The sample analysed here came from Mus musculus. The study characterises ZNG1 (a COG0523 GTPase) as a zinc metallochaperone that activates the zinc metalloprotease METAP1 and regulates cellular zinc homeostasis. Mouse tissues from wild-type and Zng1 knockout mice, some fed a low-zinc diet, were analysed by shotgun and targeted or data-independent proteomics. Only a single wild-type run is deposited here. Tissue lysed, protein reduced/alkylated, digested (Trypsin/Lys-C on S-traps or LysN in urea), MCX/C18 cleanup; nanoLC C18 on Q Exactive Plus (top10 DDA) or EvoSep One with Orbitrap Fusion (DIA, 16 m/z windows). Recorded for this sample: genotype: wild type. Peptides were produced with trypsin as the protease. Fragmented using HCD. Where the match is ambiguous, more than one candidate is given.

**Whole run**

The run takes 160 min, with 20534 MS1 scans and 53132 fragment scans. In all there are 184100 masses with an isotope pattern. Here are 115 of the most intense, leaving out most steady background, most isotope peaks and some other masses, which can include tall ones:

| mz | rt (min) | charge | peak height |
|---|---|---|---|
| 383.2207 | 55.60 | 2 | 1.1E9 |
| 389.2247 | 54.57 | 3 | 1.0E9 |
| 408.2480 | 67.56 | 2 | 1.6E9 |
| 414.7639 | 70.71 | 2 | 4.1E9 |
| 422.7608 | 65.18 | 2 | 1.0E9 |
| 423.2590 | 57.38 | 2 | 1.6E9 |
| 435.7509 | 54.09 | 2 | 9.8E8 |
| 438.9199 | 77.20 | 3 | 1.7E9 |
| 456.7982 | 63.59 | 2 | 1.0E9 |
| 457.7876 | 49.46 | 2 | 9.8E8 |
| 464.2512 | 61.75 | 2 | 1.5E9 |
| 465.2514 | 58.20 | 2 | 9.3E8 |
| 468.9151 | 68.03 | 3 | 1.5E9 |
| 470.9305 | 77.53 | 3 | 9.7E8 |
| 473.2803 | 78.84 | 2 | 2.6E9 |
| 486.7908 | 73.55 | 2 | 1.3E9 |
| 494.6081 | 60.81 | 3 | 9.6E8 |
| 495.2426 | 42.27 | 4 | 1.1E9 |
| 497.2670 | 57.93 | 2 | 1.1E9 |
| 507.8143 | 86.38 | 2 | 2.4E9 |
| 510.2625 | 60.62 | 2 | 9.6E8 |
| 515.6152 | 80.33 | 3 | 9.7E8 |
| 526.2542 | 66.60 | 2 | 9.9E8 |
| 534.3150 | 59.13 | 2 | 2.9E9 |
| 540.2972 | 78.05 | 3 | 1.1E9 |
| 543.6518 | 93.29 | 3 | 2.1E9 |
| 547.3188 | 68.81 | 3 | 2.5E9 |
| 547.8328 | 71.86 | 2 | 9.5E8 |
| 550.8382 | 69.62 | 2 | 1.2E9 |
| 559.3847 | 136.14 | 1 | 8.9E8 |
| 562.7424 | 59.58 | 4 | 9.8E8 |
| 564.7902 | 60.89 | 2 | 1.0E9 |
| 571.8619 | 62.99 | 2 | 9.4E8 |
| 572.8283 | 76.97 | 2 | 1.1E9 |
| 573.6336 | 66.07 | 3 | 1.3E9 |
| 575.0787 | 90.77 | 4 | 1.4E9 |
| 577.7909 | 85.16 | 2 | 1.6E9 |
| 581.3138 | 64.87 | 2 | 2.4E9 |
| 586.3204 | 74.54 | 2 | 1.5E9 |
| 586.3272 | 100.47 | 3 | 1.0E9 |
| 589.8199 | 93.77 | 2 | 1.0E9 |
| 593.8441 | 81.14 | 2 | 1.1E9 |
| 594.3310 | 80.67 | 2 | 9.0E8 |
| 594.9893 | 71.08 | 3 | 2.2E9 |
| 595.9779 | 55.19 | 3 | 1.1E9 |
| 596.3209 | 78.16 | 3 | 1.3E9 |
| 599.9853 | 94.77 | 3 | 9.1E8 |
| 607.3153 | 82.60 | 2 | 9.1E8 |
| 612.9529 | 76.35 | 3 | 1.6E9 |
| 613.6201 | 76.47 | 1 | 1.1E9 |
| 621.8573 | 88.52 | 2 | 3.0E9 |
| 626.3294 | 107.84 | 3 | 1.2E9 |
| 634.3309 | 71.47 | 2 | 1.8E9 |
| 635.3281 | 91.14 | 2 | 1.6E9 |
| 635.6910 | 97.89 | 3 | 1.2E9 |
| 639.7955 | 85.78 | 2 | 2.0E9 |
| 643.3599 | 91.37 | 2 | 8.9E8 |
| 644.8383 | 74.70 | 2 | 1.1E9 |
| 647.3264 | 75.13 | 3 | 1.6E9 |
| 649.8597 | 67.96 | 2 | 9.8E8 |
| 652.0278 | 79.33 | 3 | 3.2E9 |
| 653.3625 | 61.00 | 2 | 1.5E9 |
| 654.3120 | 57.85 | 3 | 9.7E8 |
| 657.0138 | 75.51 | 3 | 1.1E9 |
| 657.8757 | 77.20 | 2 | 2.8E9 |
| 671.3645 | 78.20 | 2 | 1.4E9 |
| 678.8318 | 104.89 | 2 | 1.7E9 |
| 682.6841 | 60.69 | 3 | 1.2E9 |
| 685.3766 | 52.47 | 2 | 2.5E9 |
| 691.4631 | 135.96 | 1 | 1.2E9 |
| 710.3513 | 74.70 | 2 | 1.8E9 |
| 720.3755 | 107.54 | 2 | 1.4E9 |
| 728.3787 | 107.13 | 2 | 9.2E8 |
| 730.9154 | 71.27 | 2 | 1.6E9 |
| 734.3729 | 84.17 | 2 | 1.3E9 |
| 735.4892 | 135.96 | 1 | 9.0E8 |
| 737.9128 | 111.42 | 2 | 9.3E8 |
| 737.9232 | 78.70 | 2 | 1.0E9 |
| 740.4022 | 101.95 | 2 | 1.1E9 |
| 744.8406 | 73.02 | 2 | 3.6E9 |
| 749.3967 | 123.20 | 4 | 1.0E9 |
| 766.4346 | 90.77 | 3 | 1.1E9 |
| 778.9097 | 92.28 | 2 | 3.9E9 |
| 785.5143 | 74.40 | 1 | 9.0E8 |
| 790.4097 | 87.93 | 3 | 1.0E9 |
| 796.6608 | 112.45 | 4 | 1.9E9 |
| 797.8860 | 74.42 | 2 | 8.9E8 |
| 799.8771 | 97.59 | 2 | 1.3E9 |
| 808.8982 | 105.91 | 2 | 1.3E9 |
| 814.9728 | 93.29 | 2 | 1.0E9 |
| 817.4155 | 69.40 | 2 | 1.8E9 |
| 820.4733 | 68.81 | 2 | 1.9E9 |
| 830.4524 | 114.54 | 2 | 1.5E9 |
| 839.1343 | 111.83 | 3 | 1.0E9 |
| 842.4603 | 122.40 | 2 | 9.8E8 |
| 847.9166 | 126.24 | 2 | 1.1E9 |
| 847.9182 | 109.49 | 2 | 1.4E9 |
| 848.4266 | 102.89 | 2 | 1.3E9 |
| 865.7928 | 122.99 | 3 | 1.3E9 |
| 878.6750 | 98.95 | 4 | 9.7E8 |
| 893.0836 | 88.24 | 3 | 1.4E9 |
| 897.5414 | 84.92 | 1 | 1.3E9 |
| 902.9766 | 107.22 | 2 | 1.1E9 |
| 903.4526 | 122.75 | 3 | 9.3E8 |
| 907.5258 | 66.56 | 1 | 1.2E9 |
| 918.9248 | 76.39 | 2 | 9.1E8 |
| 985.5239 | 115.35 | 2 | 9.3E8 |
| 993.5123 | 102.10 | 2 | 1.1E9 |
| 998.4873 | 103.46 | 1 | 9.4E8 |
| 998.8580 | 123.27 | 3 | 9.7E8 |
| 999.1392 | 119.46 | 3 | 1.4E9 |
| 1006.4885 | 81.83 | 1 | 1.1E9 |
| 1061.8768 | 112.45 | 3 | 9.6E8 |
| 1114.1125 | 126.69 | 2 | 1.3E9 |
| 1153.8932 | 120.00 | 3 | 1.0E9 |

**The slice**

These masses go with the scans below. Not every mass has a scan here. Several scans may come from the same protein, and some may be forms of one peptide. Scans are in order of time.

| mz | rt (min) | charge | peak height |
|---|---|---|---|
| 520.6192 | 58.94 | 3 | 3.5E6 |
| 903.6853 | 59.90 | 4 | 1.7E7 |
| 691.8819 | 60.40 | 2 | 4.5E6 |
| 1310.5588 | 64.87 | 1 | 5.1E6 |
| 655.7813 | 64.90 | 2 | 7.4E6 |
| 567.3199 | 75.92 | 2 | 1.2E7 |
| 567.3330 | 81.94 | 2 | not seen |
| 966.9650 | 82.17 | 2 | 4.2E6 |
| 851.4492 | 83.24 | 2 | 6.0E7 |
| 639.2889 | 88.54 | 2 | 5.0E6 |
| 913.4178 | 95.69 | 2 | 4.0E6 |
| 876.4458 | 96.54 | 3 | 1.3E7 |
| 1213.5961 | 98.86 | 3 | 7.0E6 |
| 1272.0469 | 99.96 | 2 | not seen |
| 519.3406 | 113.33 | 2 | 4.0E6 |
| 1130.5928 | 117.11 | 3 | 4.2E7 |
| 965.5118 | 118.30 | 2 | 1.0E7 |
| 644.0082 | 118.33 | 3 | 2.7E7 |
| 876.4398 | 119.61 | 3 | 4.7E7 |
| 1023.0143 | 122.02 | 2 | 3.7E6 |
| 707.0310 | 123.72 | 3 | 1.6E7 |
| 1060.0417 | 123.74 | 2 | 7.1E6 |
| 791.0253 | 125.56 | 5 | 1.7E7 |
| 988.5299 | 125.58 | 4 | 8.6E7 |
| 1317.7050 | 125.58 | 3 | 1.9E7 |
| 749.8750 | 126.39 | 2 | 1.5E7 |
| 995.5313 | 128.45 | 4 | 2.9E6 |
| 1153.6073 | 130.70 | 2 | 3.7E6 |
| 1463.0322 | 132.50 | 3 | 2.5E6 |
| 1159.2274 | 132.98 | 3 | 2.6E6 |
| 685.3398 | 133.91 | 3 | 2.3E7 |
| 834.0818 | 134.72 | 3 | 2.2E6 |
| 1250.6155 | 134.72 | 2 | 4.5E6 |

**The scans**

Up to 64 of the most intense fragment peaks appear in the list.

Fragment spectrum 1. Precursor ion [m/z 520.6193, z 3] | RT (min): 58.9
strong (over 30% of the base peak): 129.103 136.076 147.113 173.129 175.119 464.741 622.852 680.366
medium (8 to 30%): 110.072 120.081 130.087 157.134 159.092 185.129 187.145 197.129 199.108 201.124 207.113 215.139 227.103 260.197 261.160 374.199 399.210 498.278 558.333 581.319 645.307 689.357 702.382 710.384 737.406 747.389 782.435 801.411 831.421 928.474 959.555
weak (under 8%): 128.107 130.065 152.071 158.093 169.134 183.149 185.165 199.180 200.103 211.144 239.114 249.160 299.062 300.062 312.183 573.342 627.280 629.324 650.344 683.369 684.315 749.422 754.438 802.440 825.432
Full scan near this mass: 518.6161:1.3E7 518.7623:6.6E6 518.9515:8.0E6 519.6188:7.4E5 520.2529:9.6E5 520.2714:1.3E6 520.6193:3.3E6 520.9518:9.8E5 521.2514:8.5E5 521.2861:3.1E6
Matched peaks:
y1: 175.12
y7: 749.42
y9: 959.56
y10++: 558.33
y11++: 622.85
y12++: 680.37
b2: 201.12
y1-NH3: 158.09
a2: 173.13
Putative peptide: SIDERPLSSSTLVR, probability 0.90
From: Heat shock factor protein 1 (Hsf1, P38532)

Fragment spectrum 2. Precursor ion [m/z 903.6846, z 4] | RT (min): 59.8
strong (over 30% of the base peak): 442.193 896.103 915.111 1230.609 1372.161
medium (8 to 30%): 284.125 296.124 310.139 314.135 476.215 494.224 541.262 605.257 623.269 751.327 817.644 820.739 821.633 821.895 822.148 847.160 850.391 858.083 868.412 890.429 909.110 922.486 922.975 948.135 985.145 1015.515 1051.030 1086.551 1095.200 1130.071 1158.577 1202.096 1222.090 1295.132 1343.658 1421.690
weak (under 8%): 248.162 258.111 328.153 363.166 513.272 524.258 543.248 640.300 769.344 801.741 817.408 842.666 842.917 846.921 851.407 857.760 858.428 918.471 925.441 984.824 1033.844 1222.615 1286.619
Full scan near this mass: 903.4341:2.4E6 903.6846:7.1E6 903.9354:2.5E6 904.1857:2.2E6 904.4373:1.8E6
Matched peaks:
y2: 248.16
y7: 918.47
y8++: 524.26
y15++: 922.49
y17++: 1015.52
y18++: 1051.03
y19++: 1086.55
y20++: 1130.07
y21++: 1158.58
y22++: 1202.10
y22+++: 801.74
y23++: 1230.61
y23+++: 820.74
y24++: 1295.13
y25++: 1343.66
y25+++: 896.10
y26++: 1372.16
y26+++: 915.11
y27++: 1421.69
y27+++: 948.14
y29+++: 1033.84
y31+++: 1095.20
b3: 328.15
b7: 769.34
b8: 868.41
b9: 925.44
y23-NH3++: 1222.09
y24-NH3++: 1286.62
b3-H2O: 310.14
b5-H2O: 494.22
b6-H2O: 623.27
b7-H2O: 751.33
b8-H2O: 850.39
internal-EQ: 258.11
internal-GPE: 284.13
internal-PSE-H2O: 296.12
internal-PSE: 314.14
internal-PSEQ: 442.19
internal-PSEQV: 541.26
internal-PTPSEQ: 640.30
Putative peptide: EPTPSEQVGPEGSGSAAGESRPILTEEERQEQTK with an M+1 precursor, probability 0.99
From: UBX domain-containing protein 1 (Ubxn1, Q922Y1)

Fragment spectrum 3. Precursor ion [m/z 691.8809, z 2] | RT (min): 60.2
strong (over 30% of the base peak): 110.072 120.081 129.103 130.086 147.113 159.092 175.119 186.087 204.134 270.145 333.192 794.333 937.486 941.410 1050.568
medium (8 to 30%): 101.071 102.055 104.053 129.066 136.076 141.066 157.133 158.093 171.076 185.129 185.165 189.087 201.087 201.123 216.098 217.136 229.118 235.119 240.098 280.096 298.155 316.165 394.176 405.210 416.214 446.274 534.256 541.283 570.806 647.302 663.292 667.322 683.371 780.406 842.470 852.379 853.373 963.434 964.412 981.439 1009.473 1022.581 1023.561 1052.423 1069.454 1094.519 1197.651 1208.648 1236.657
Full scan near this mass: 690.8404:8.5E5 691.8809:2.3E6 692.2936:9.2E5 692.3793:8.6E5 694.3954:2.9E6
Matched peaks:
y1: 147.11
y2: 333.19
y3: 446.27
y7: 842.47
b2: 186.09
b5: 541.28
b9: 937.49
b10: 1050.57
b11: 1236.66
y1-H2O: 129.10
y1-NH3: 130.09
y2-NH3: 316.17
b3-NH3: 240.10
a2: 158.09
a10: 1022.58
a11: 1208.65
p-NH3++: 683.37
Imm-Q: 101.07
Imm-E: 102.06
Imm-W: 159.09
Putative peptide: NAAQRPLGELWK, probability 0.90
From: Thymidylate kinase (Dtymk, P97930)

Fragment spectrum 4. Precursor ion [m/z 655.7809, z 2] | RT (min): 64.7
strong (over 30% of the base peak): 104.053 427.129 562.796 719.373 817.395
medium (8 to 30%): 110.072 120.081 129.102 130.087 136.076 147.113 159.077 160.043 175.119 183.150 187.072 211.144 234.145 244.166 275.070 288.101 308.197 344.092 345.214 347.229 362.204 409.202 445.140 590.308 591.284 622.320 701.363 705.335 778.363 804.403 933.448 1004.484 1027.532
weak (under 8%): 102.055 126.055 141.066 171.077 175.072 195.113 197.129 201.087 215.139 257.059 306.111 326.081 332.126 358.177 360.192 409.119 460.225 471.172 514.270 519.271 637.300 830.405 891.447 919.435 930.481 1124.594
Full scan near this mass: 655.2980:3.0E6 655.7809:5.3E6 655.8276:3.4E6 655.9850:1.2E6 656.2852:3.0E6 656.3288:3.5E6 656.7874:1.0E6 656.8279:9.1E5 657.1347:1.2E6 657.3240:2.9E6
Matched peaks:
y1: 147.11
y3: 362.20
y5: 622.32
y6: 719.37
y6++: 360.19
b1: 160.04
b2: 275.07
y1-H2O: 129.10
y1-NH3: 130.09
y6-H2O: 701.36
y7-H2O: 830.41
b2-H2O: 257.06
b3-H2O: 344.09
b4-H2O: 445.14
internal-PPY: 358.18
Imm-E: 102.06
Imm-M: 104.05
Imm-Y: 136.08
Putative peptide: (+27.99)-MDSTEPPYSQK, probability 0.85; something else, probability 0.15
From: Elongation factor 1-alpha 1 (Eef1a1, P10126)

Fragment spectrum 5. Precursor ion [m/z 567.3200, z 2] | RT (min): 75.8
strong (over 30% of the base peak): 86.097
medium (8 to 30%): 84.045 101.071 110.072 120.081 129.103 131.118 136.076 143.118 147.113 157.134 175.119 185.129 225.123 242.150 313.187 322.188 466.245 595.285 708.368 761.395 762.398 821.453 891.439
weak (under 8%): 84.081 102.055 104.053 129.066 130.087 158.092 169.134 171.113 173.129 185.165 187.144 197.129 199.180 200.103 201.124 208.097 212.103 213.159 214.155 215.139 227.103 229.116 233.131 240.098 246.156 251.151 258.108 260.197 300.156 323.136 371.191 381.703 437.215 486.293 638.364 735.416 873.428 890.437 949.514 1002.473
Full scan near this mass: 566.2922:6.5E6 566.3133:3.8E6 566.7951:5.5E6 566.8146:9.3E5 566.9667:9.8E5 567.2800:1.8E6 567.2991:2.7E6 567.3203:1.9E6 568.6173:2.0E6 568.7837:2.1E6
Matched peaks:
y1: 175.12
y2: 246.16
y4: 466.25
y5: 595.29
y6: 708.37
y7: 821.45
y8: 949.51
b2: 185.13
b3: 313.19
y1-NH3: 158.09
a2: 157.13
internal-LEG: 300.16
Imm-E-H2O: 84.05
Imm-L/I: 86.10
Imm-Q: 101.07
Imm-E: 102.06
Imm-Y: 136.08
Putative peptide: LAQLLEGYAR, probability 0.99
From: Ubiquitin carboxyl-terminal hydrolase 19 (Usp19, Q3UJD6)
Likely interfering peptide: LQEPNLDFR (2+), giving b2 242.15, y2 322.19, b3 371.19, y3 437.22, y6 761.40, y7 890.44

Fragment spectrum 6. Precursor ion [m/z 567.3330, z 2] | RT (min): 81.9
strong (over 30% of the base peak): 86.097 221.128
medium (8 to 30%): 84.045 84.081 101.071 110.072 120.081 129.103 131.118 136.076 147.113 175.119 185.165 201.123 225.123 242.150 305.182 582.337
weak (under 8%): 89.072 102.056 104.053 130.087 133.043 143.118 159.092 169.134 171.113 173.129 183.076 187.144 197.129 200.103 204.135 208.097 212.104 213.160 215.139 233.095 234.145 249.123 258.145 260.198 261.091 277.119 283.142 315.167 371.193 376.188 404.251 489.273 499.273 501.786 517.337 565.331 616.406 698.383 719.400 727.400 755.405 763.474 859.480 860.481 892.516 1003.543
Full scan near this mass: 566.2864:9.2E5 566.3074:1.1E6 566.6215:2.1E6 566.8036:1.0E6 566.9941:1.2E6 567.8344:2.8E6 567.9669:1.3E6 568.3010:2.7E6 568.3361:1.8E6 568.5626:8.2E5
Matched peaks:
y1: 147.11
y2: 234.15
y3: 305.18
y4: 404.25
y5: 517.34
y6: 616.41
y7: 763.47
y8: 892.52
b2: 242.15
b3: 371.19
y1-H2O: 129.10
y1-NH3: 130.09
y9-NH3: 1003.54
y9-H2O++: 501.79
b2-NH3: 225.12
internal-VA-CO: 143.12
internal-VA: 171.11
internal-VL-CO: 185.17
internal-VL: 213.16
internal-EF-CO: 249.12
internal-VAS: 258.15
internal-EF: 277.12
internal-EFV: 376.19
internal-EFVL: 489.27
Imm-E-H2O: 84.05
Imm-K-NH3: 84.08
Imm-L/I: 86.10
Imm-Q: 101.07
Imm-E: 102.06
Imm-F: 120.08
Putative peptide: LQEFVLVASK, probability 0.99
From: Ubiquitin carboxyl-terminal hydrolase 19 (Usp19, Q3UJD6)

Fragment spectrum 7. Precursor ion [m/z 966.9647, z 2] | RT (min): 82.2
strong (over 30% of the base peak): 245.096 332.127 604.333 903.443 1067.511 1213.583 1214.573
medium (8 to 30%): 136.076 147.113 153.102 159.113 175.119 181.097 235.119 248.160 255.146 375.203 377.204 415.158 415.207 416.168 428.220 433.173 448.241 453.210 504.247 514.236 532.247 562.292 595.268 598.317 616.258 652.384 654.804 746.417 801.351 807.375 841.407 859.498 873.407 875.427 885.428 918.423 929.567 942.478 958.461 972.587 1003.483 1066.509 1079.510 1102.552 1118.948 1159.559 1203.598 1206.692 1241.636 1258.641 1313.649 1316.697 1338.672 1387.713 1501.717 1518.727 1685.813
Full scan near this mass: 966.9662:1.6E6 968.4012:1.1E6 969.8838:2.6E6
Matched peaks:
y1: 175.12
y4: 595.27
y8: 1079.51
y12: 1518.73
b4: 415.21
b12: 1338.67
b13: 1501.72
y2-NH3: 255.15
p-NH3++: 958.46
Imm-Y: 136.08
Putative peptide: SGNRPNVEEILEYC(+57.02)PR, probability 0.90
From: Receptor-interacting serine/threonine-protein kinase 1 (Ripk1, Q60855)
Likely interfering peptide: SVPM(+15.99)STVFYPSDGVATEK (2+), giving y1 147.11, y3 377.20, y4 448.24, y6 604.33, y9 903.44, y10 1066.51, y11 1213.58

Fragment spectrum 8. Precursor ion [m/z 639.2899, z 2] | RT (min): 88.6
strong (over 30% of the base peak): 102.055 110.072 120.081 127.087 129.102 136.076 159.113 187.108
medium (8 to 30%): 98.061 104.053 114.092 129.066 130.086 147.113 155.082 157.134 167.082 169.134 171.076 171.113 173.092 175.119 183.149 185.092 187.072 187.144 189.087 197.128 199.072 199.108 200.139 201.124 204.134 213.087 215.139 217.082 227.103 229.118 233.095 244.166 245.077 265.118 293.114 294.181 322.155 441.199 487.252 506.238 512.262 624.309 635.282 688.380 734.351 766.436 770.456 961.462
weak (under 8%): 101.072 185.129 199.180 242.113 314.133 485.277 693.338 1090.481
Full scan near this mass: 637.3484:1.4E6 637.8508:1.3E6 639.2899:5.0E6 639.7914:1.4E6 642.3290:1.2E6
Matched peaks:
y1: 147.11
y2: 294.18
b2: 217.08
y1-H2O: 129.10
y1-NH3: 130.09
b2-H2O: 199.07
a2: 189.09
Imm-E: 102.06
Imm-F: 120.08
Imm-Y: 136.08
Putative peptide: TDEDYNFVFK, probability 0.90
From: Ras-related protein Rab-25 (Rab25, Q9WTL2)

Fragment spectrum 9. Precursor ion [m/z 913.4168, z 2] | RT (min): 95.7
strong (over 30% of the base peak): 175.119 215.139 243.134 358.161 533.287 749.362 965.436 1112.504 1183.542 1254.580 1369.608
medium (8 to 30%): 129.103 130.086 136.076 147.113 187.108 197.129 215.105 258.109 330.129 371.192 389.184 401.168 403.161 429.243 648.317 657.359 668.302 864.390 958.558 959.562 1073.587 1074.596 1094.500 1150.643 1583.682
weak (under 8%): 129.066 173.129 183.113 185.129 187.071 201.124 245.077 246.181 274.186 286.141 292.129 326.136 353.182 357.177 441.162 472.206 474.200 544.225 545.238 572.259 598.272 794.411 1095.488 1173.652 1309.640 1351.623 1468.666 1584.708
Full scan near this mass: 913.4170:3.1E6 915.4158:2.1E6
Matched peaks:
y1: 175.12
y2: 274.19
y4: 533.29
y5: 648.32
y6: 749.36
y7: 864.39
y8: 965.44
y9: 1112.50
y10: 1183.54
y11: 1254.58
y12: 1369.61
y13: 1468.67
b2: 243.13
b3: 358.16
b5: 572.26
y9-H2O: 1094.50
y9-NH3: 1095.49
a2: 215.14
internal-DA: 187.07
internal-DV-CO: 187.11
internal-DV: 215.11
internal-ED: 245.08
internal-DAA: 258.11
internal-VDA: 286.14
internal-DVD: 330.13
internal-VDAA: 357.18
internal-DVDA: 401.17
internal-DC(+57.02)VV: 474.20
Putative peptide: LEDVDAAFTDTDC(+57.02)VVR, probability 0.99
From: Ubiquitin carboxyl-terminal hydrolase 19 (Usp19, Q3UJD6)

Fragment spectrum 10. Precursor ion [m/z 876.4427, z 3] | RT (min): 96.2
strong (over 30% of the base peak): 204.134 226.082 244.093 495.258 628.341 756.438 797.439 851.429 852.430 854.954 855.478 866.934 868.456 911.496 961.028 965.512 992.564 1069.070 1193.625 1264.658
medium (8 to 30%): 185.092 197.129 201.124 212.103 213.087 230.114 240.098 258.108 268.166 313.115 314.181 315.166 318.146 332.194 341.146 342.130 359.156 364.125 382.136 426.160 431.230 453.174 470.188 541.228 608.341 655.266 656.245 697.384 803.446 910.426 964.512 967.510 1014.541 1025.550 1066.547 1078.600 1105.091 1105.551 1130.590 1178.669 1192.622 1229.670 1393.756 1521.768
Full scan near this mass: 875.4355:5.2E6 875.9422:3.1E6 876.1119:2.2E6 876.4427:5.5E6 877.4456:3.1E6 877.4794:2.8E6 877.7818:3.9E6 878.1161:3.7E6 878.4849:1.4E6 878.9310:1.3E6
Matched peaks:
y5: 628.34
y6: 756.44
y8: 992.56
y10: 1178.67
y12: 1393.76
y12++: 697.38
y14++: 797.44
y15++: 854.95
y16++: 911.50
y17++: 961.03
y18++: 1025.55
y19++: 1069.07
internal-QSV: 315.17
internal-PEN: 341.15
Putative peptide: MNSSASEVLDSLSQSVHVKPENLR, probability 0.90
From: a variant or close relative of Ubiquitin carboxyl-terminal hydrolase 19 (Usp19, Q3UJD6)

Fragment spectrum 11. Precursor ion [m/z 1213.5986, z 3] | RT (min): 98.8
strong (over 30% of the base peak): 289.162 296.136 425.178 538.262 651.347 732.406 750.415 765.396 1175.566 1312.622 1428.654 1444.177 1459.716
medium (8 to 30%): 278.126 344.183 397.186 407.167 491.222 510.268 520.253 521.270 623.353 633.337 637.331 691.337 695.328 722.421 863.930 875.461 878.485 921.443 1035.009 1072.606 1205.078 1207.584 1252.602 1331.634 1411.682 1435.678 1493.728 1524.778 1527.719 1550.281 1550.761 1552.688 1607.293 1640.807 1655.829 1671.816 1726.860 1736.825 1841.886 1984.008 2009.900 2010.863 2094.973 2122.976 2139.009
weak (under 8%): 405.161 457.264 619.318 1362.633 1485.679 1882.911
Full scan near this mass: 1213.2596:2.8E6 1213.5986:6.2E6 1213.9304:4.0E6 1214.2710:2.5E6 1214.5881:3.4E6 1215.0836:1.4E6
Matched peaks:
y4: 521.27
y6: 765.40
y7: 878.49
y12: 1459.72
y17++: 1035.01
y22++: 1331.63
y24++: 1444.18
y25++: 1493.73
y26++: 1550.28
b3: 296.14
b4: 425.18
b5: 538.26
b6: 651.35
b7: 750.42
y24-NH3++: 1435.68
b3-H2O: 278.13
b4-H2O: 407.17
b5-H2O: 520.25
b6-H2O: 633.34
b7-H2O: 732.41
b30-H2O++: 1736.83
a4: 397.19
a5: 510.27
a6: 623.35
a7: 722.42
internal-TEI: 344.18
internal-PFC(+57.02): 405.16
internal-TEII: 457.26
internal-PPEEEI: 695.33
Putative peptide: GHTEIIVPQLTESYNSHRDPPEEEIPFC(+57.02)TLK with an M+2 precursor, probability 0.90
From: Ubiquitin-like modifier-activating enzyme 6 (Uba6, Q8C7R4)

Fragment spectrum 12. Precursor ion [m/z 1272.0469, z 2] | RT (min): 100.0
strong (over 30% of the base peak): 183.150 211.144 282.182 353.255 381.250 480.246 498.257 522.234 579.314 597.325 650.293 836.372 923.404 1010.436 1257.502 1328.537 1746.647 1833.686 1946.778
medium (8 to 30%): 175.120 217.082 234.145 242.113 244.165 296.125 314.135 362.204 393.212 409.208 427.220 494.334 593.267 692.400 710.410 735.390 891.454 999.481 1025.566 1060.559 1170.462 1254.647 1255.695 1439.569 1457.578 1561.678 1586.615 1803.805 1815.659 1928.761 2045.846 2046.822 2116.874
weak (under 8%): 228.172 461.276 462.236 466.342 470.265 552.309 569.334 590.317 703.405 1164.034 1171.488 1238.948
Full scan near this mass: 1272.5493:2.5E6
Matched peaks:
y2: 234.15
y4: 362.20
y5: 522.23
y6: 593.27
y7: 650.29
y8: 836.37
y9: 923.40
y10: 1010.44
y11: 1170.46
y12: 1257.50
y13: 1328.54
y14: 1457.58
y15: 1586.62
y16: 1746.65
y17: 1833.69
y18: 1946.78
y19: 2045.85
y20: 2116.87
b2: 217.08
b3: 314.14
b4: 427.22
b5: 498.26
b6: 597.33
b7: 710.41
y14-H2O: 1439.57
y17-H2O: 1815.66
y18-H2O: 1928.76
b3-H2O: 296.13
b4-H2O: 409.21
b5-H2O: 480.25
b6-H2O: 579.31
b7-H2O: 692.40
a5: 470.27
a6: 569.33
internal-PL-CO: 183.15
internal-PL: 211.14
internal-PLA: 282.18
internal-PLAV: 381.25
internal-PLAVL: 494.33
Putative peptide: SEPLAVLSC(+57.02)EEASC(+57.02)SSWGAC(+57.02)GASK, probability 0.99
From: Ubiquitin-like modifier-activating enzyme 6 (Uba6, Q8C7R4)

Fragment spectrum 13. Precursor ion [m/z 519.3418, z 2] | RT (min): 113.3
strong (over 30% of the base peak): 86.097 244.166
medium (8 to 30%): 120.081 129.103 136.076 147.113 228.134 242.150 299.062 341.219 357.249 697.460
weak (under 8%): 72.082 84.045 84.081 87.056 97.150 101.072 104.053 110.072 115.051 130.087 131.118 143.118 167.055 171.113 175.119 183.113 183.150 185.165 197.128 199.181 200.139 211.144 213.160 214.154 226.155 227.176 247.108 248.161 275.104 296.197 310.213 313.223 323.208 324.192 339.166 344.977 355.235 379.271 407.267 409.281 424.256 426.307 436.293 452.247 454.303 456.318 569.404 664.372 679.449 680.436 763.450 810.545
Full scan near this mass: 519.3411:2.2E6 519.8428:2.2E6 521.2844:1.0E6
Matched peaks:
y1: 147.11
y2: 244.17
y3: 357.25
y4: 456.32
y5: 569.40
y6: 697.46
y7: 810.55
b2: 115.05
b3: 228.13
b4: 341.22
y1-H2O: 129.10
y1-NH3: 130.09
y2-H2O: 226.16
y6-NH3: 680.44
b4-H2O: 323.21
b5-NH3: 452.25
a2: 87.06
a3: 200.14
a4: 313.22
internal-GL-CO: 143.12
internal-GL: 171.11
internal-LP-CO: 183.15
internal-LV-CO: 185.17
internal-LL-CO: 199.18
internal-LP: 211.14
internal-LV: 213.16
internal-LQ-CO: 214.15
internal-LL: 227.18
internal-LQ: 242.15
internal-VLP: 310.21
internal-LLQ: 355.24
internal-LQLV: 454.30
Imm-V: 72.08
Imm-Q-NH3: 84.05
Imm-K-NH3: 84.08
Imm-L/I: 86.10
Imm-Q: 101.07
Putative peptide: GGLLQLVLPK, probability 0.99
From: Ubiquitin carboxyl-terminal hydrolase 19 (Usp19, Q3UJD6)

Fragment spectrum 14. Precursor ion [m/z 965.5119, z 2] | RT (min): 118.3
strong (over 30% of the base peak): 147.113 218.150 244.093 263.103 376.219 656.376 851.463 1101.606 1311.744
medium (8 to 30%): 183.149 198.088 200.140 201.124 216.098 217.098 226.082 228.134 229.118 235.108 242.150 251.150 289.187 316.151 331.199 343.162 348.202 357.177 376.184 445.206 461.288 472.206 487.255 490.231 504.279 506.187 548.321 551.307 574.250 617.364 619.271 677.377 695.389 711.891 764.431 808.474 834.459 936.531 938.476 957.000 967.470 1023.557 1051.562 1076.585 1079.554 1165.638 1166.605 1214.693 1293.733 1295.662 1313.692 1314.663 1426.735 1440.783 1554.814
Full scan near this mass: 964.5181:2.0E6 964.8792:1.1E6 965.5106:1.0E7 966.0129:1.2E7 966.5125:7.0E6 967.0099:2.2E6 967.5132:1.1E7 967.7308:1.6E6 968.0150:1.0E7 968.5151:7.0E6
Matched peaks:
y1: 147.11
y2: 218.15
y3: 289.19
y4: 376.22
y5: 504.28
y6: 617.36
y7: 764.43
y8: 851.46
y10: 1101.61
y10++: 551.31
y11: 1214.69
y12: 1311.74
y12++: 656.38
y13: 1440.78
y15++: 834.46
b2: 263.10
b3: 376.18
b4: 490.23
b5: 619.27
b9: 1079.55
b12: 1426.74
y2-H2O: 200.14
y2-NH3: 201.12
y5-NH3: 487.26
y12-H2O: 1293.73
y13-H2O++: 711.89
a2: 235.11
a9: 1051.56
p-NH3++: 957.00
internal-QS-H2O: 198.09
internal-QS: 216.10
internal-NE-H2O: 226.08
internal-LN: 228.13
internal-DL: 229.12
internal-LQ: 242.15
internal-NE: 244.09
internal-LH: 251.15
internal-DLN: 343.16
internal-PLH: 348.20
internal-LNE: 357.18
internal-PLHL: 461.29
internal-DLNE: 472.21
internal-PLHLS: 548.32
internal-PLHLSF: 695.39
Putative peptide: FDLNEPLHLSFLQSAAK, probability 0.99
From: Ubiquitin-like modifier-activating enzyme 6 (Uba6, Q8C7R4)

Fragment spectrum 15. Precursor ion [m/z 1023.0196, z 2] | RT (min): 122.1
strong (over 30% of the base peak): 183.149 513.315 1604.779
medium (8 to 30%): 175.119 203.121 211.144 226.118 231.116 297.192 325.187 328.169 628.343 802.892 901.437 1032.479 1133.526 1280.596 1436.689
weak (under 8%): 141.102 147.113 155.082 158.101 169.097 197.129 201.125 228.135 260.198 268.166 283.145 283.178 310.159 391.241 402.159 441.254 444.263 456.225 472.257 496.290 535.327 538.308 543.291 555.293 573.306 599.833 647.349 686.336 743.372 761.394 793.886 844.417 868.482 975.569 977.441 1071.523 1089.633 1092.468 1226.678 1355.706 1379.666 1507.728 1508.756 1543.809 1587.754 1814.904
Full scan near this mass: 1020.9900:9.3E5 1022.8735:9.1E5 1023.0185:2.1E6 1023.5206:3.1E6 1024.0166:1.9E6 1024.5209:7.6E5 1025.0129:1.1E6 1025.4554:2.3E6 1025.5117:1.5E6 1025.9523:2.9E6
Matched peaks:
y1: 175.12
y4: 513.32
y5: 628.34
y6: 743.37
y7: 844.42
y8: 901.44
y9: 1032.48
y10: 1133.53
y11: 1280.60
y12: 1379.67
y13: 1436.69
y14: 1507.73
y15: 1604.78
y15++: 802.89
y17: 1814.90
b2: 231.12
b3: 328.17
b4: 441.25
b5: 538.31
y4-NH3: 496.29
y15-NH3: 1587.75
y15-H2O++: 793.89
b3-H2O: 310.16
a2: 203.12
internal-PA-CO: 141.10
internal-PA: 169.10
internal-PI-CO: 183.15
internal-VP: 197.13
internal-PI: 211.14
internal-PQ: 226.12
internal-AGV: 228.14
internal-PAGV: 325.19
internal-PAGVF: 472.26
internal-PIPAGV: 535.33
internal-PAGVFT: 573.31
Putative peptide: MVPIPAGVFTMGTDDPQIR, probability 0.99
From: Formylglycine-generating enzyme (Sumf1, Q8R0F3)

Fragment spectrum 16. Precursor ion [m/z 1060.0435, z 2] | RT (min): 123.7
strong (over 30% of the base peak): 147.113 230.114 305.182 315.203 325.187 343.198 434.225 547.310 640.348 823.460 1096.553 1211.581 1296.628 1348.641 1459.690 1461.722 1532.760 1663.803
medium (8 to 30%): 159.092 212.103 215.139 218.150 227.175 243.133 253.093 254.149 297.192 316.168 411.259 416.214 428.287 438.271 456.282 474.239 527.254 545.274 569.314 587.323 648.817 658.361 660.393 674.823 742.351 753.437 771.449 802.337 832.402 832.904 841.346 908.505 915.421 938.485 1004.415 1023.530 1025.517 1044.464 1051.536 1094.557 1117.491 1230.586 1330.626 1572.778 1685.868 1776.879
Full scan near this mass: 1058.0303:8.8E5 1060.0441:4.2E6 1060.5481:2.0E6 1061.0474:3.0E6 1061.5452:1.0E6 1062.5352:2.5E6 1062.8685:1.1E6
Matched peaks:
y1: 147.11
y2: 218.15
y3: 305.18
y4: 434.23
y5: 547.31
y6: 660.39
y7: 823.46
y8: 938.49
y9: 1025.52
y10: 1096.55
y11: 1211.58
y12: 1348.64
y12++: 674.82
y13: 1461.72
y14: 1532.76
y15: 1663.80
y15++: 832.40
y16: 1776.88
b3: 230.11
b4: 343.20
b5: 456.28
b6: 587.32
b7: 658.36
b8: 771.45
b9: 908.51
b10: 1023.53
b11: 1094.56
b13: 1296.63
b13++: 648.82
b14: 1459.69
b15: 1572.78
b16: 1685.87
y4-H2O: 416.21
y12-H2O: 1330.63
b3-H2O: 212.10
b4-H2O: 325.19
b5-H2O: 438.27
b6-H2O: 569.31
b7-H2O: 640.35
b8-H2O: 753.44
a4: 315.20
a5: 428.29
p-NH3++: 1051.54
internal-TL: 215.14
internal-LI: 227.18
internal-LE: 243.13
internal-HD: 253.09
internal-IMA: 316.17
y15++ isotope: 832.90
Putative peptide: AGTLIMALHDASDYLLESAK, probability 0.99
From: Ceramide synthase 2 (Cers2, Q924Z4)

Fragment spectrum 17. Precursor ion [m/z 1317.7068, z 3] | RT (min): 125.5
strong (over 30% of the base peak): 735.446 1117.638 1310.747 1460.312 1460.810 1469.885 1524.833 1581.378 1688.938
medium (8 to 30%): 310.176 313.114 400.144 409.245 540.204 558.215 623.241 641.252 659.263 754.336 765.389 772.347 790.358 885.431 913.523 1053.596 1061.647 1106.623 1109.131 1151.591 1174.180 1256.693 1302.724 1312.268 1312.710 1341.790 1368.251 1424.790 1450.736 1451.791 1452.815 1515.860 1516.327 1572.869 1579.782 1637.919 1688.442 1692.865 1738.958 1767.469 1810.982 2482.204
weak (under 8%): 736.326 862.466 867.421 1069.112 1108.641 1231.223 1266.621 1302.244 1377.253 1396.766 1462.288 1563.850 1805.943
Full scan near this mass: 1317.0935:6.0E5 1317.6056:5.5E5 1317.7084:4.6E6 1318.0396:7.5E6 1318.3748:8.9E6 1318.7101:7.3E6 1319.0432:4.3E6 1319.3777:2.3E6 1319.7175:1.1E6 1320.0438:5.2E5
Matched peaks:
y2: 310.18
y3: 409.25
y7: 862.47
y11: 1341.79
y12: 1469.89
y12++: 735.45
y18++: 1069.11
y19++: 1117.64
y20++: 1174.18
y22++: 1310.75
y23++: 1368.25
y24++: 1424.79
y25++: 1460.31
y26++: 1524.83
y27++: 1581.38
y28++: 1637.92
y29++: 1688.44
y30++: 1738.96
y31++: 1767.47
y32++: 1810.98
b9: 790.36
b24: 2482.20
y19-H2O++: 1108.64
y19-NH3++: 1109.13
y25-NH3++: 1451.79
y26-NH3++: 1516.33
y27-NH3++: 1572.87
b4-H2O: 313.11
b5-H2O: 400.14
b7-H2O: 558.22
b8-H2O: 659.26
b9-H2O: 772.35
b10-H2O: 885.43
y25++ isotope: 1460.81
y29++ isotope: 1688.94
Putative peptide: DGSASGTTLLEALDC(+57.02)ILPPTRPTDKPLRLPLQDVYK, probability 0.99
From: Elongation factor 1-alpha 1 (Eef1a1, P10126)

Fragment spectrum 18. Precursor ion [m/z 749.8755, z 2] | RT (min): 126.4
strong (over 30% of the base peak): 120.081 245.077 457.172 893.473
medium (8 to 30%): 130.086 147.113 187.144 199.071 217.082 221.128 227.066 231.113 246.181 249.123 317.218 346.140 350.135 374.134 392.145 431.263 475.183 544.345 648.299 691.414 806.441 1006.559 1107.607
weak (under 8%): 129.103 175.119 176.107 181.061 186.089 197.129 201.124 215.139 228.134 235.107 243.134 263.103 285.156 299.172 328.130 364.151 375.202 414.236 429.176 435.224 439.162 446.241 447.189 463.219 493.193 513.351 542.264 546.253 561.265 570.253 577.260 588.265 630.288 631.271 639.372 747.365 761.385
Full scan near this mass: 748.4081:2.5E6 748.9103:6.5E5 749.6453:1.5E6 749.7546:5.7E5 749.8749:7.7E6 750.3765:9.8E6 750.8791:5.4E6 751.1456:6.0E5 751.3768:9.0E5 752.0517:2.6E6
Matched peaks:
y1: 147.11
y2: 246.18
y3: 317.22
y4: 431.26
y5: 544.35
y6: 691.41
y7: 806.44
y8: 893.47
y9: 1006.56
y10: 1107.61
b2: 245.08
b3: 392.15
b4: 493.19
y1-H2O: 129.10
y1-NH3: 130.09
y4-NH3: 414.24
b2-H2O: 227.07
b3-H2O: 374.13
b4-H2O: 475.18
b5-H2O: 588.27
a2: 217.08
a3: 364.15
internal-NA: 186.09
internal-TL-CO: 187.14
internal-TL-H2O: 197.13
internal-LS: 201.12
internal-TL: 215.14
internal-FT-CO: 221.13
internal-IN: 228.13
internal-FT-H2O: 231.11
internal-DF-CO: 235.11
internal-FT: 249.12
internal-DF: 263.10
internal-NAV: 285.16
internal-INA: 299.17
internal-SDF: 350.14
internal-FIN: 375.20
internal-FINA: 446.24
internal-LSDF: 463.22
Imm-F: 120.08
Putative peptide: EDFTLSDFINAVK, probability 0.99
From: Ubiquitin-like modifier-activating enzyme 6 (Uba6, Q8C7R4)

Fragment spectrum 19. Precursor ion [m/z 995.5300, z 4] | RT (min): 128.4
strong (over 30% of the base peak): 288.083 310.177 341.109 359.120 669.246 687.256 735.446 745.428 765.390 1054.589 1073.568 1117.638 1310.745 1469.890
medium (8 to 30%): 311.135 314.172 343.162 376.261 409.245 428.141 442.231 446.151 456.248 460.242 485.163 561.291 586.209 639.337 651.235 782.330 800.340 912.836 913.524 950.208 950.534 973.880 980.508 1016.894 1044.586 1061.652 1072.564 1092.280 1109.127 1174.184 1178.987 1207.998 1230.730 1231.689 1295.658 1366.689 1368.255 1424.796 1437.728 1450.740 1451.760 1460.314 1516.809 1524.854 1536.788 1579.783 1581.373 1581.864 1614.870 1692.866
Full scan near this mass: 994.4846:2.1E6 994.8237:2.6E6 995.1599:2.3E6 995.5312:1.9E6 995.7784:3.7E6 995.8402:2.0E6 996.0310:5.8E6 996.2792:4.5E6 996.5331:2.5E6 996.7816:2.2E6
Matched peaks:
y2: 310.18
y3: 409.25
y12: 1469.89
y12++: 735.45
y19++: 1117.64
y19+++: 745.43
y20++: 1174.18
y21++: 1230.73
y22++: 1310.75
y23++: 1368.26
y24++: 1424.80
y24+++: 950.21
y25++: 1460.31
y25+++: 973.88
y26++: 1524.85
y26+++: 1016.89
y27++: 1581.37
y27+++: 1054.59
y28+++: 1092.28
b3: 288.08
b4: 359.12
b5: 446.15
y19-NH3++: 1109.13
b4-H2O: 341.11
b5-H2O: 428.14
b6-H2O: 485.16
b7-H2O: 586.21
b8-H2O: 687.26
b9-H2O: 800.34
internal-LEA: 314.17
internal-QDV: 343.16
internal-PTDK: 442.23
internal-LQDV: 456.25
y24+++ isotope: 950.53
y27++ isotope: 1581.86
Putative peptide: (+27.99)-DGSASGTTLLEALDC(+57.02)ILPPTRPTDKPLRLPLQDVYK, probability 0.40; something else, probability 0.60
From: Elongation factor 1-alpha 1 (Eef1a1, P10126), if the peptide is right

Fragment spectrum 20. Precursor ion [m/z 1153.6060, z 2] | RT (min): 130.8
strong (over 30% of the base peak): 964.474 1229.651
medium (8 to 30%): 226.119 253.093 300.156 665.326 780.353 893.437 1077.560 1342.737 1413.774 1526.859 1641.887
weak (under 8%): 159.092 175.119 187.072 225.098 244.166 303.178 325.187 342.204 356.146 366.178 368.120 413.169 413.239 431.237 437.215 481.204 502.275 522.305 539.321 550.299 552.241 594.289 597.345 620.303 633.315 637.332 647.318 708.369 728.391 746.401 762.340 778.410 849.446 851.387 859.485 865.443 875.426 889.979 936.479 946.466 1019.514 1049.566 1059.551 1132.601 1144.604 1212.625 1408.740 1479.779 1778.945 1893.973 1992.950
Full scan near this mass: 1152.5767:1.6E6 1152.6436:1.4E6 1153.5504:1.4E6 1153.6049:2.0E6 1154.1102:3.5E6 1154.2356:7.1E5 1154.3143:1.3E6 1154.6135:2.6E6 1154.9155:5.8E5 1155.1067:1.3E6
Matched peaks:
y1: 175.12
y2: 303.18
y3: 431.24
y4: 502.28
y5: 633.32
y6: 746.40
y7: 859.49
y8: 1019.51
y9: 1132.60
y10: 1229.65
y11: 1342.74
y12: 1413.77
y13: 1526.86
y14: 1641.89
y15: 1778.95
y15++: 889.98
y16: 1893.97
b2: 187.07
b3: 300.16
b4: 413.24
b6: 665.33
b7: 780.35
b8: 893.44
b9: 964.47
b10: 1077.56
y10-NH3: 1212.63
b6-H2O: 647.32
b7-H2O: 762.34
b8-H2O: 875.43
b9-H2O: 946.47
b10-H2O: 1059.55
a6: 637.33
a8: 865.44
a9: 936.48
a10: 1049.57
p-H2O++: 1144.60
internal-DH-CO: 225.10
internal-DH: 253.09
internal-LLD: 342.20
internal-LDH: 366.18
internal-DHD: 368.12
internal-HDLA: 437.22
internal-LDHD: 481.20
internal-PLC(+57.02)LL: 597.35
Putative peptide: DALLDHDLALPLC(+57.02)LLMAQQR, probability 0.99
From: THO complex subunit 2 (Thoc2, B1AZI6)

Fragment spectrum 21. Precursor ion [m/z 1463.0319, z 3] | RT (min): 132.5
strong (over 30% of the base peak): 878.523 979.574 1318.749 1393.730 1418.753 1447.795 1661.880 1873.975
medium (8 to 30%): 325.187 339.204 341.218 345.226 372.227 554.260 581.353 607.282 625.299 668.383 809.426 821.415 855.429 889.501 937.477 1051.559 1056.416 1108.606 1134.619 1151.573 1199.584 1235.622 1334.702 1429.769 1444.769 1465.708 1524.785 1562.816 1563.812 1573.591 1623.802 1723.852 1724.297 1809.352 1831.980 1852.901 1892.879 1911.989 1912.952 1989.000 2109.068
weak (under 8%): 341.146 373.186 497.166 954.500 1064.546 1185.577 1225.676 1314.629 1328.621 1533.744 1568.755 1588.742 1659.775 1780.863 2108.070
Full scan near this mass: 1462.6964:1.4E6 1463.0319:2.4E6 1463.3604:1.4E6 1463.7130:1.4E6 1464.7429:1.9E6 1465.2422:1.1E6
Matched peaks:
y3: 345.23
y5: 581.35
y6: 668.38
y8: 878.52
y9: 979.57
y10: 1108.61
y12: 1318.75
y13: 1447.80
y14: 1562.82
y15: 1661.88
y17: 1873.98
y17++: 937.48
y18: 1989.00
y21++: 1185.58
y13-H2O: 1429.77
b9-NH3: 809.43
b11-NH3: 1051.56
internal-HEDD: 497.17
y14 isotope: 1563.81
Putative peptide: ALALTGNQGIEAAMDWLMEHEDDPDVDEPLETPLSHVLGR with an M+2 precursor, probability 0.85; something else, probability 0.15
From: UBX domain-containing protein 1 (Ubxn1, Q922Y1)

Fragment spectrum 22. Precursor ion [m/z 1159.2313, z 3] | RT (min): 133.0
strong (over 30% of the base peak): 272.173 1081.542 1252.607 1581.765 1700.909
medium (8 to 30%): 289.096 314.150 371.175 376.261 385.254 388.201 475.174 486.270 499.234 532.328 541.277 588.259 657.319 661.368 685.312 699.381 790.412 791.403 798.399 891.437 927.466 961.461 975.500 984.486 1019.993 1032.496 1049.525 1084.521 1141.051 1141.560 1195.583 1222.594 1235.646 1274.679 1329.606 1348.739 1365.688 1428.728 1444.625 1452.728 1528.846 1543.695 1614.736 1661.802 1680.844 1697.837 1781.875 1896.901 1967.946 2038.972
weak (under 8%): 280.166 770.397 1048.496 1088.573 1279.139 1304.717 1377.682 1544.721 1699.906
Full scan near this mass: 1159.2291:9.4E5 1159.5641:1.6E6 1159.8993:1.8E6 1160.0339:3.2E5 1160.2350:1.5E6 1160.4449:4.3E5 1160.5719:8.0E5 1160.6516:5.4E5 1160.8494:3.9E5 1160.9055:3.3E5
Matched peaks:
y2: 272.17
y3: 385.25
y4: 532.33
y5: 661.37
y6: 790.41
y7: 927.47
y8: 984.49
y9: 1081.54
y9++: 541.28
y11: 1252.61
y12: 1365.69
y13: 1452.73
y14: 1581.77
y15: 1680.84
y16: 1781.88
y16++: 891.44
y17: 1896.90
y18: 1967.95
y19: 2038.97
y19++: 1019.99
y20++: 1084.52
y21++: 1141.05
y22++: 1222.59
y23++: 1279.14
b8: 1032.50
b9: 1195.58
b3-H2O: 314.15
internal-C(+57.02)Q: 289.10
internal-PLC(+57.02): 371.18
internal-C(+57.02)QW: 475.17
internal-PLC(+57.02)Q: 499.23
internal-LC(+57.02)QW: 588.26
internal-PLC(+57.02)QW: 685.31
internal-PLC(+57.02)QWL: 798.40
y21++ isotope: 1141.56
Putative peptide: FSPLC(+57.02)QWLYLEAADTVESLGNPGHEEFLPR, probability 0.99
From: Ubiquitin-like modifier-activating enzyme 6 (Uba6, Q8C7R4)

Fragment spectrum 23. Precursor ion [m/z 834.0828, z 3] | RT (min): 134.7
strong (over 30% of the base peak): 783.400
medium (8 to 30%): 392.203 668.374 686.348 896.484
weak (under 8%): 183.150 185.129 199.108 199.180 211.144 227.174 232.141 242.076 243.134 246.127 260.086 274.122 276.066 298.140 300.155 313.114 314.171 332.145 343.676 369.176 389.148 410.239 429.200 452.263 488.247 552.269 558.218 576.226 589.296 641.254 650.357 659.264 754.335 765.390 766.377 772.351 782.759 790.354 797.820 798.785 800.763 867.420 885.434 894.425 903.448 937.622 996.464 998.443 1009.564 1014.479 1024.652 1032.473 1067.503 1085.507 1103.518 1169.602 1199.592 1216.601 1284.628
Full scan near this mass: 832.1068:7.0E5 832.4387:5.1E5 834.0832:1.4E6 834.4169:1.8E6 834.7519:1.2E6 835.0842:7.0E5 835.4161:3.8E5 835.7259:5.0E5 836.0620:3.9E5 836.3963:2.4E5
Relative to scan 17, this peptide measures about 1450.87 Da lighter. Shared peaks include scan 17's b9. Shifted by that mass, divided by the ion's charge: that scan's y18++ to 343.68 (y6++ here), y19++ to 392.20 (y7++ here).
Matched peaks:
y3: 332.15
y4: 488.25
y5: 589.30
y6: 686.35
y6++: 343.68
y7: 783.40
y7++: 392.20
y8: 896.48
y9: 1009.56
y10: 1169.60
y11: 1284.63
b3: 260.09
b7: 576.23
b9: 790.35
b10: 903.45
b11: 1032.47
b12: 1103.52
b13: 1216.60
y7-H2O: 765.39
y7-NH3: 766.38
b3-H2O: 242.08
b4-H2O: 313.11
b7-H2O: 558.22
b8-H2O: 659.26
b9-H2O: 772.35
b10-H2O: 885.43
b11-H2O: 1014.48
b12-H2O: 1085.51
internal-LP-CO: 183.15
internal-AL: 185.13
internal-PT: 199.11
internal-LL-CO: 199.18
internal-LP: 211.14
internal-LL: 227.17
internal-LE: 243.13
internal-C(+57.02)I-CO: 246.13
internal-C(+57.02)I: 274.12
internal-DC(+57.02): 276.07
internal-ALD: 300.16
internal-LEA: 314.17
internal-LDC(+57.02): 389.15
internal-EALD: 429.20
internal-PPTR: 452.26
internal-PPTRPT: 650.36
Putative peptide: DGSASGTTLLEALDC(+57.02)ILPPTRPTD, probability 0.99
From: Elongation factor 1-alpha 1 (Eef1a1, P10126)

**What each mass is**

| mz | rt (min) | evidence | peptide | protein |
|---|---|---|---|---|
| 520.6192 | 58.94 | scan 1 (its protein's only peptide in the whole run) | SIDERPLSSSTLVR | Hsf1 (rests on one peptide) |
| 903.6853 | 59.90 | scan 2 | EPTPSEQVGPEGSGSAAGESRPILTEEERQEQTK with an M+1 precursor | Ubxn1 |
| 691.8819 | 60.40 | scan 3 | NAAQRPLGELWK | Dtymk |
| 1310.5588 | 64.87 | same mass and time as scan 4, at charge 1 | (+27.99)-MDSTEPPYSQK | Eef1a1 |
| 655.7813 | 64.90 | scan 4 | (+27.99)-MDSTEPPYSQK | Eef1a1 |
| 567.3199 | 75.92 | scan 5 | LAQLLEGYAR | Usp19 |
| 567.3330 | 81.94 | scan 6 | LQEFVLVASK | Usp19 |
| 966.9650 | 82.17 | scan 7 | SGNRPNVEEILEYC(+57.02)PR | Ripk1 |
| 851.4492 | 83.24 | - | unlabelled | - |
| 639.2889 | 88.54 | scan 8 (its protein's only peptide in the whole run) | TDEDYNFVFK | Rab25 (rests on one peptide) |
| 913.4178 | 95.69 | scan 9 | LEDVDAAFTDTDC(+57.02)VVR | Usp19 |
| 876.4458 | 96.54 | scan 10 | MNSSASEVLDSLSQSVHVKPENLR | a variant or close relative of Usp19 |
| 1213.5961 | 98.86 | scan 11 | GHTEIIVPQLTESYNSHRDPPEEEIPFC(+57.02)TLK with an M+2 precursor | Uba6 |
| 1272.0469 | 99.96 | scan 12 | SEPLAVLSC(+57.02)EEASC(+57.02)SSWGAC(+57.02)GASK | Uba6 |
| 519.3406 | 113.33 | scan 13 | GGLLQLVLPK | Usp19 |
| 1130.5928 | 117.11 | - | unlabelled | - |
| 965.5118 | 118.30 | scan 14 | FDLNEPLHLSFLQSAAK | Uba6 |
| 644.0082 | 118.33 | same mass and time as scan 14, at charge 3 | FDLNEPLHLSFLQSAAK | Uba6 |
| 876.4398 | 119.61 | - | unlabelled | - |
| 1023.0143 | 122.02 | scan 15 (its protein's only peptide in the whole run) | MVPIPAGVFTMGTDDPQIR | Sumf1 (rests on one peptide) |
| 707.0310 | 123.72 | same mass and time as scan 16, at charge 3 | AGTLIMALHDASDYLLESAK | Cers2 |
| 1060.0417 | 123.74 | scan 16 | AGTLIMALHDASDYLLESAK | Cers2 |
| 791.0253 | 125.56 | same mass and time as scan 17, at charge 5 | DGSASGTTLLEALDC(+57.02)ILPPTRPTDKPLRLPLQDVYK | Eef1a1 |
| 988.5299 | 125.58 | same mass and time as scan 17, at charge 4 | DGSASGTTLLEALDC(+57.02)ILPPTRPTDKPLRLPLQDVYK | Eef1a1 |
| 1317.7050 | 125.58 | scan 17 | DGSASGTTLLEALDC(+57.02)ILPPTRPTDKPLRLPLQDVYK | Eef1a1 |
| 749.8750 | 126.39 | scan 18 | EDFTLSDFINAVK | Uba6 |
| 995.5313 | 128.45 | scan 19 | (+27.99)-DGSASGTTLLEALDC(+57.02)ILPPTRPTDKPLRLPLQDVYK (only a guess) | Eef1a1, if the peptide is right |
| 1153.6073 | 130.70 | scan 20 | DALLDHDLALPLC(+57.02)LLMAQQR | Thoc2 |
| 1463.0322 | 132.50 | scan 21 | ALALTGNQGIEAAMDWLMEHEDDPDVDEPLETPLSHVLGR with an M+2 precursor | Ubxn1 |
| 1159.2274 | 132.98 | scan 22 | FSPLC(+57.02)QWLYLEAADTVESLGNPGHEEFLPR | Uba6 |
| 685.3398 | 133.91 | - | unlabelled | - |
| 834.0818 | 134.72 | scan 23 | DGSASGTTLLEALDC(+57.02)ILPPTRPTD | Eef1a1 |
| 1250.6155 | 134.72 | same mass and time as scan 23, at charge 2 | DGSASGTTLLEALDC(+57.02)ILPPTRPTD | Eef1a1 |

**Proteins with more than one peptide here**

- Scans 2 and 21: 2 peptides of UBX domain-containing protein 1 (Ubxn1, Q922Y1). These scans cover residues 23-96 of its 297 residues.
- Scans 4, 17 and 23: 3 peptides of Elongation factor 1-alpha 1 (Eef1a1, P10126). These scans cover residues 155-165 and 220-255 of its 462 residues. Scan 19 may belong here too.
- Scans 5, 6, 9, 10 and 13: 5 peptides of Ubiquitin carboxyl-terminal hydrolase 19 (Usp19, Q3UJD6) or of its close relatives.
- Scans 11, 12, 14, 18 and 22: 5 peptides of Ubiquitin-like modifier-activating enzyme 6 (Uba6, Q8C7R4). These scans cover residues 4-27, 410-439, 598-628, 747-763 and 964-976 of its 1053 residues.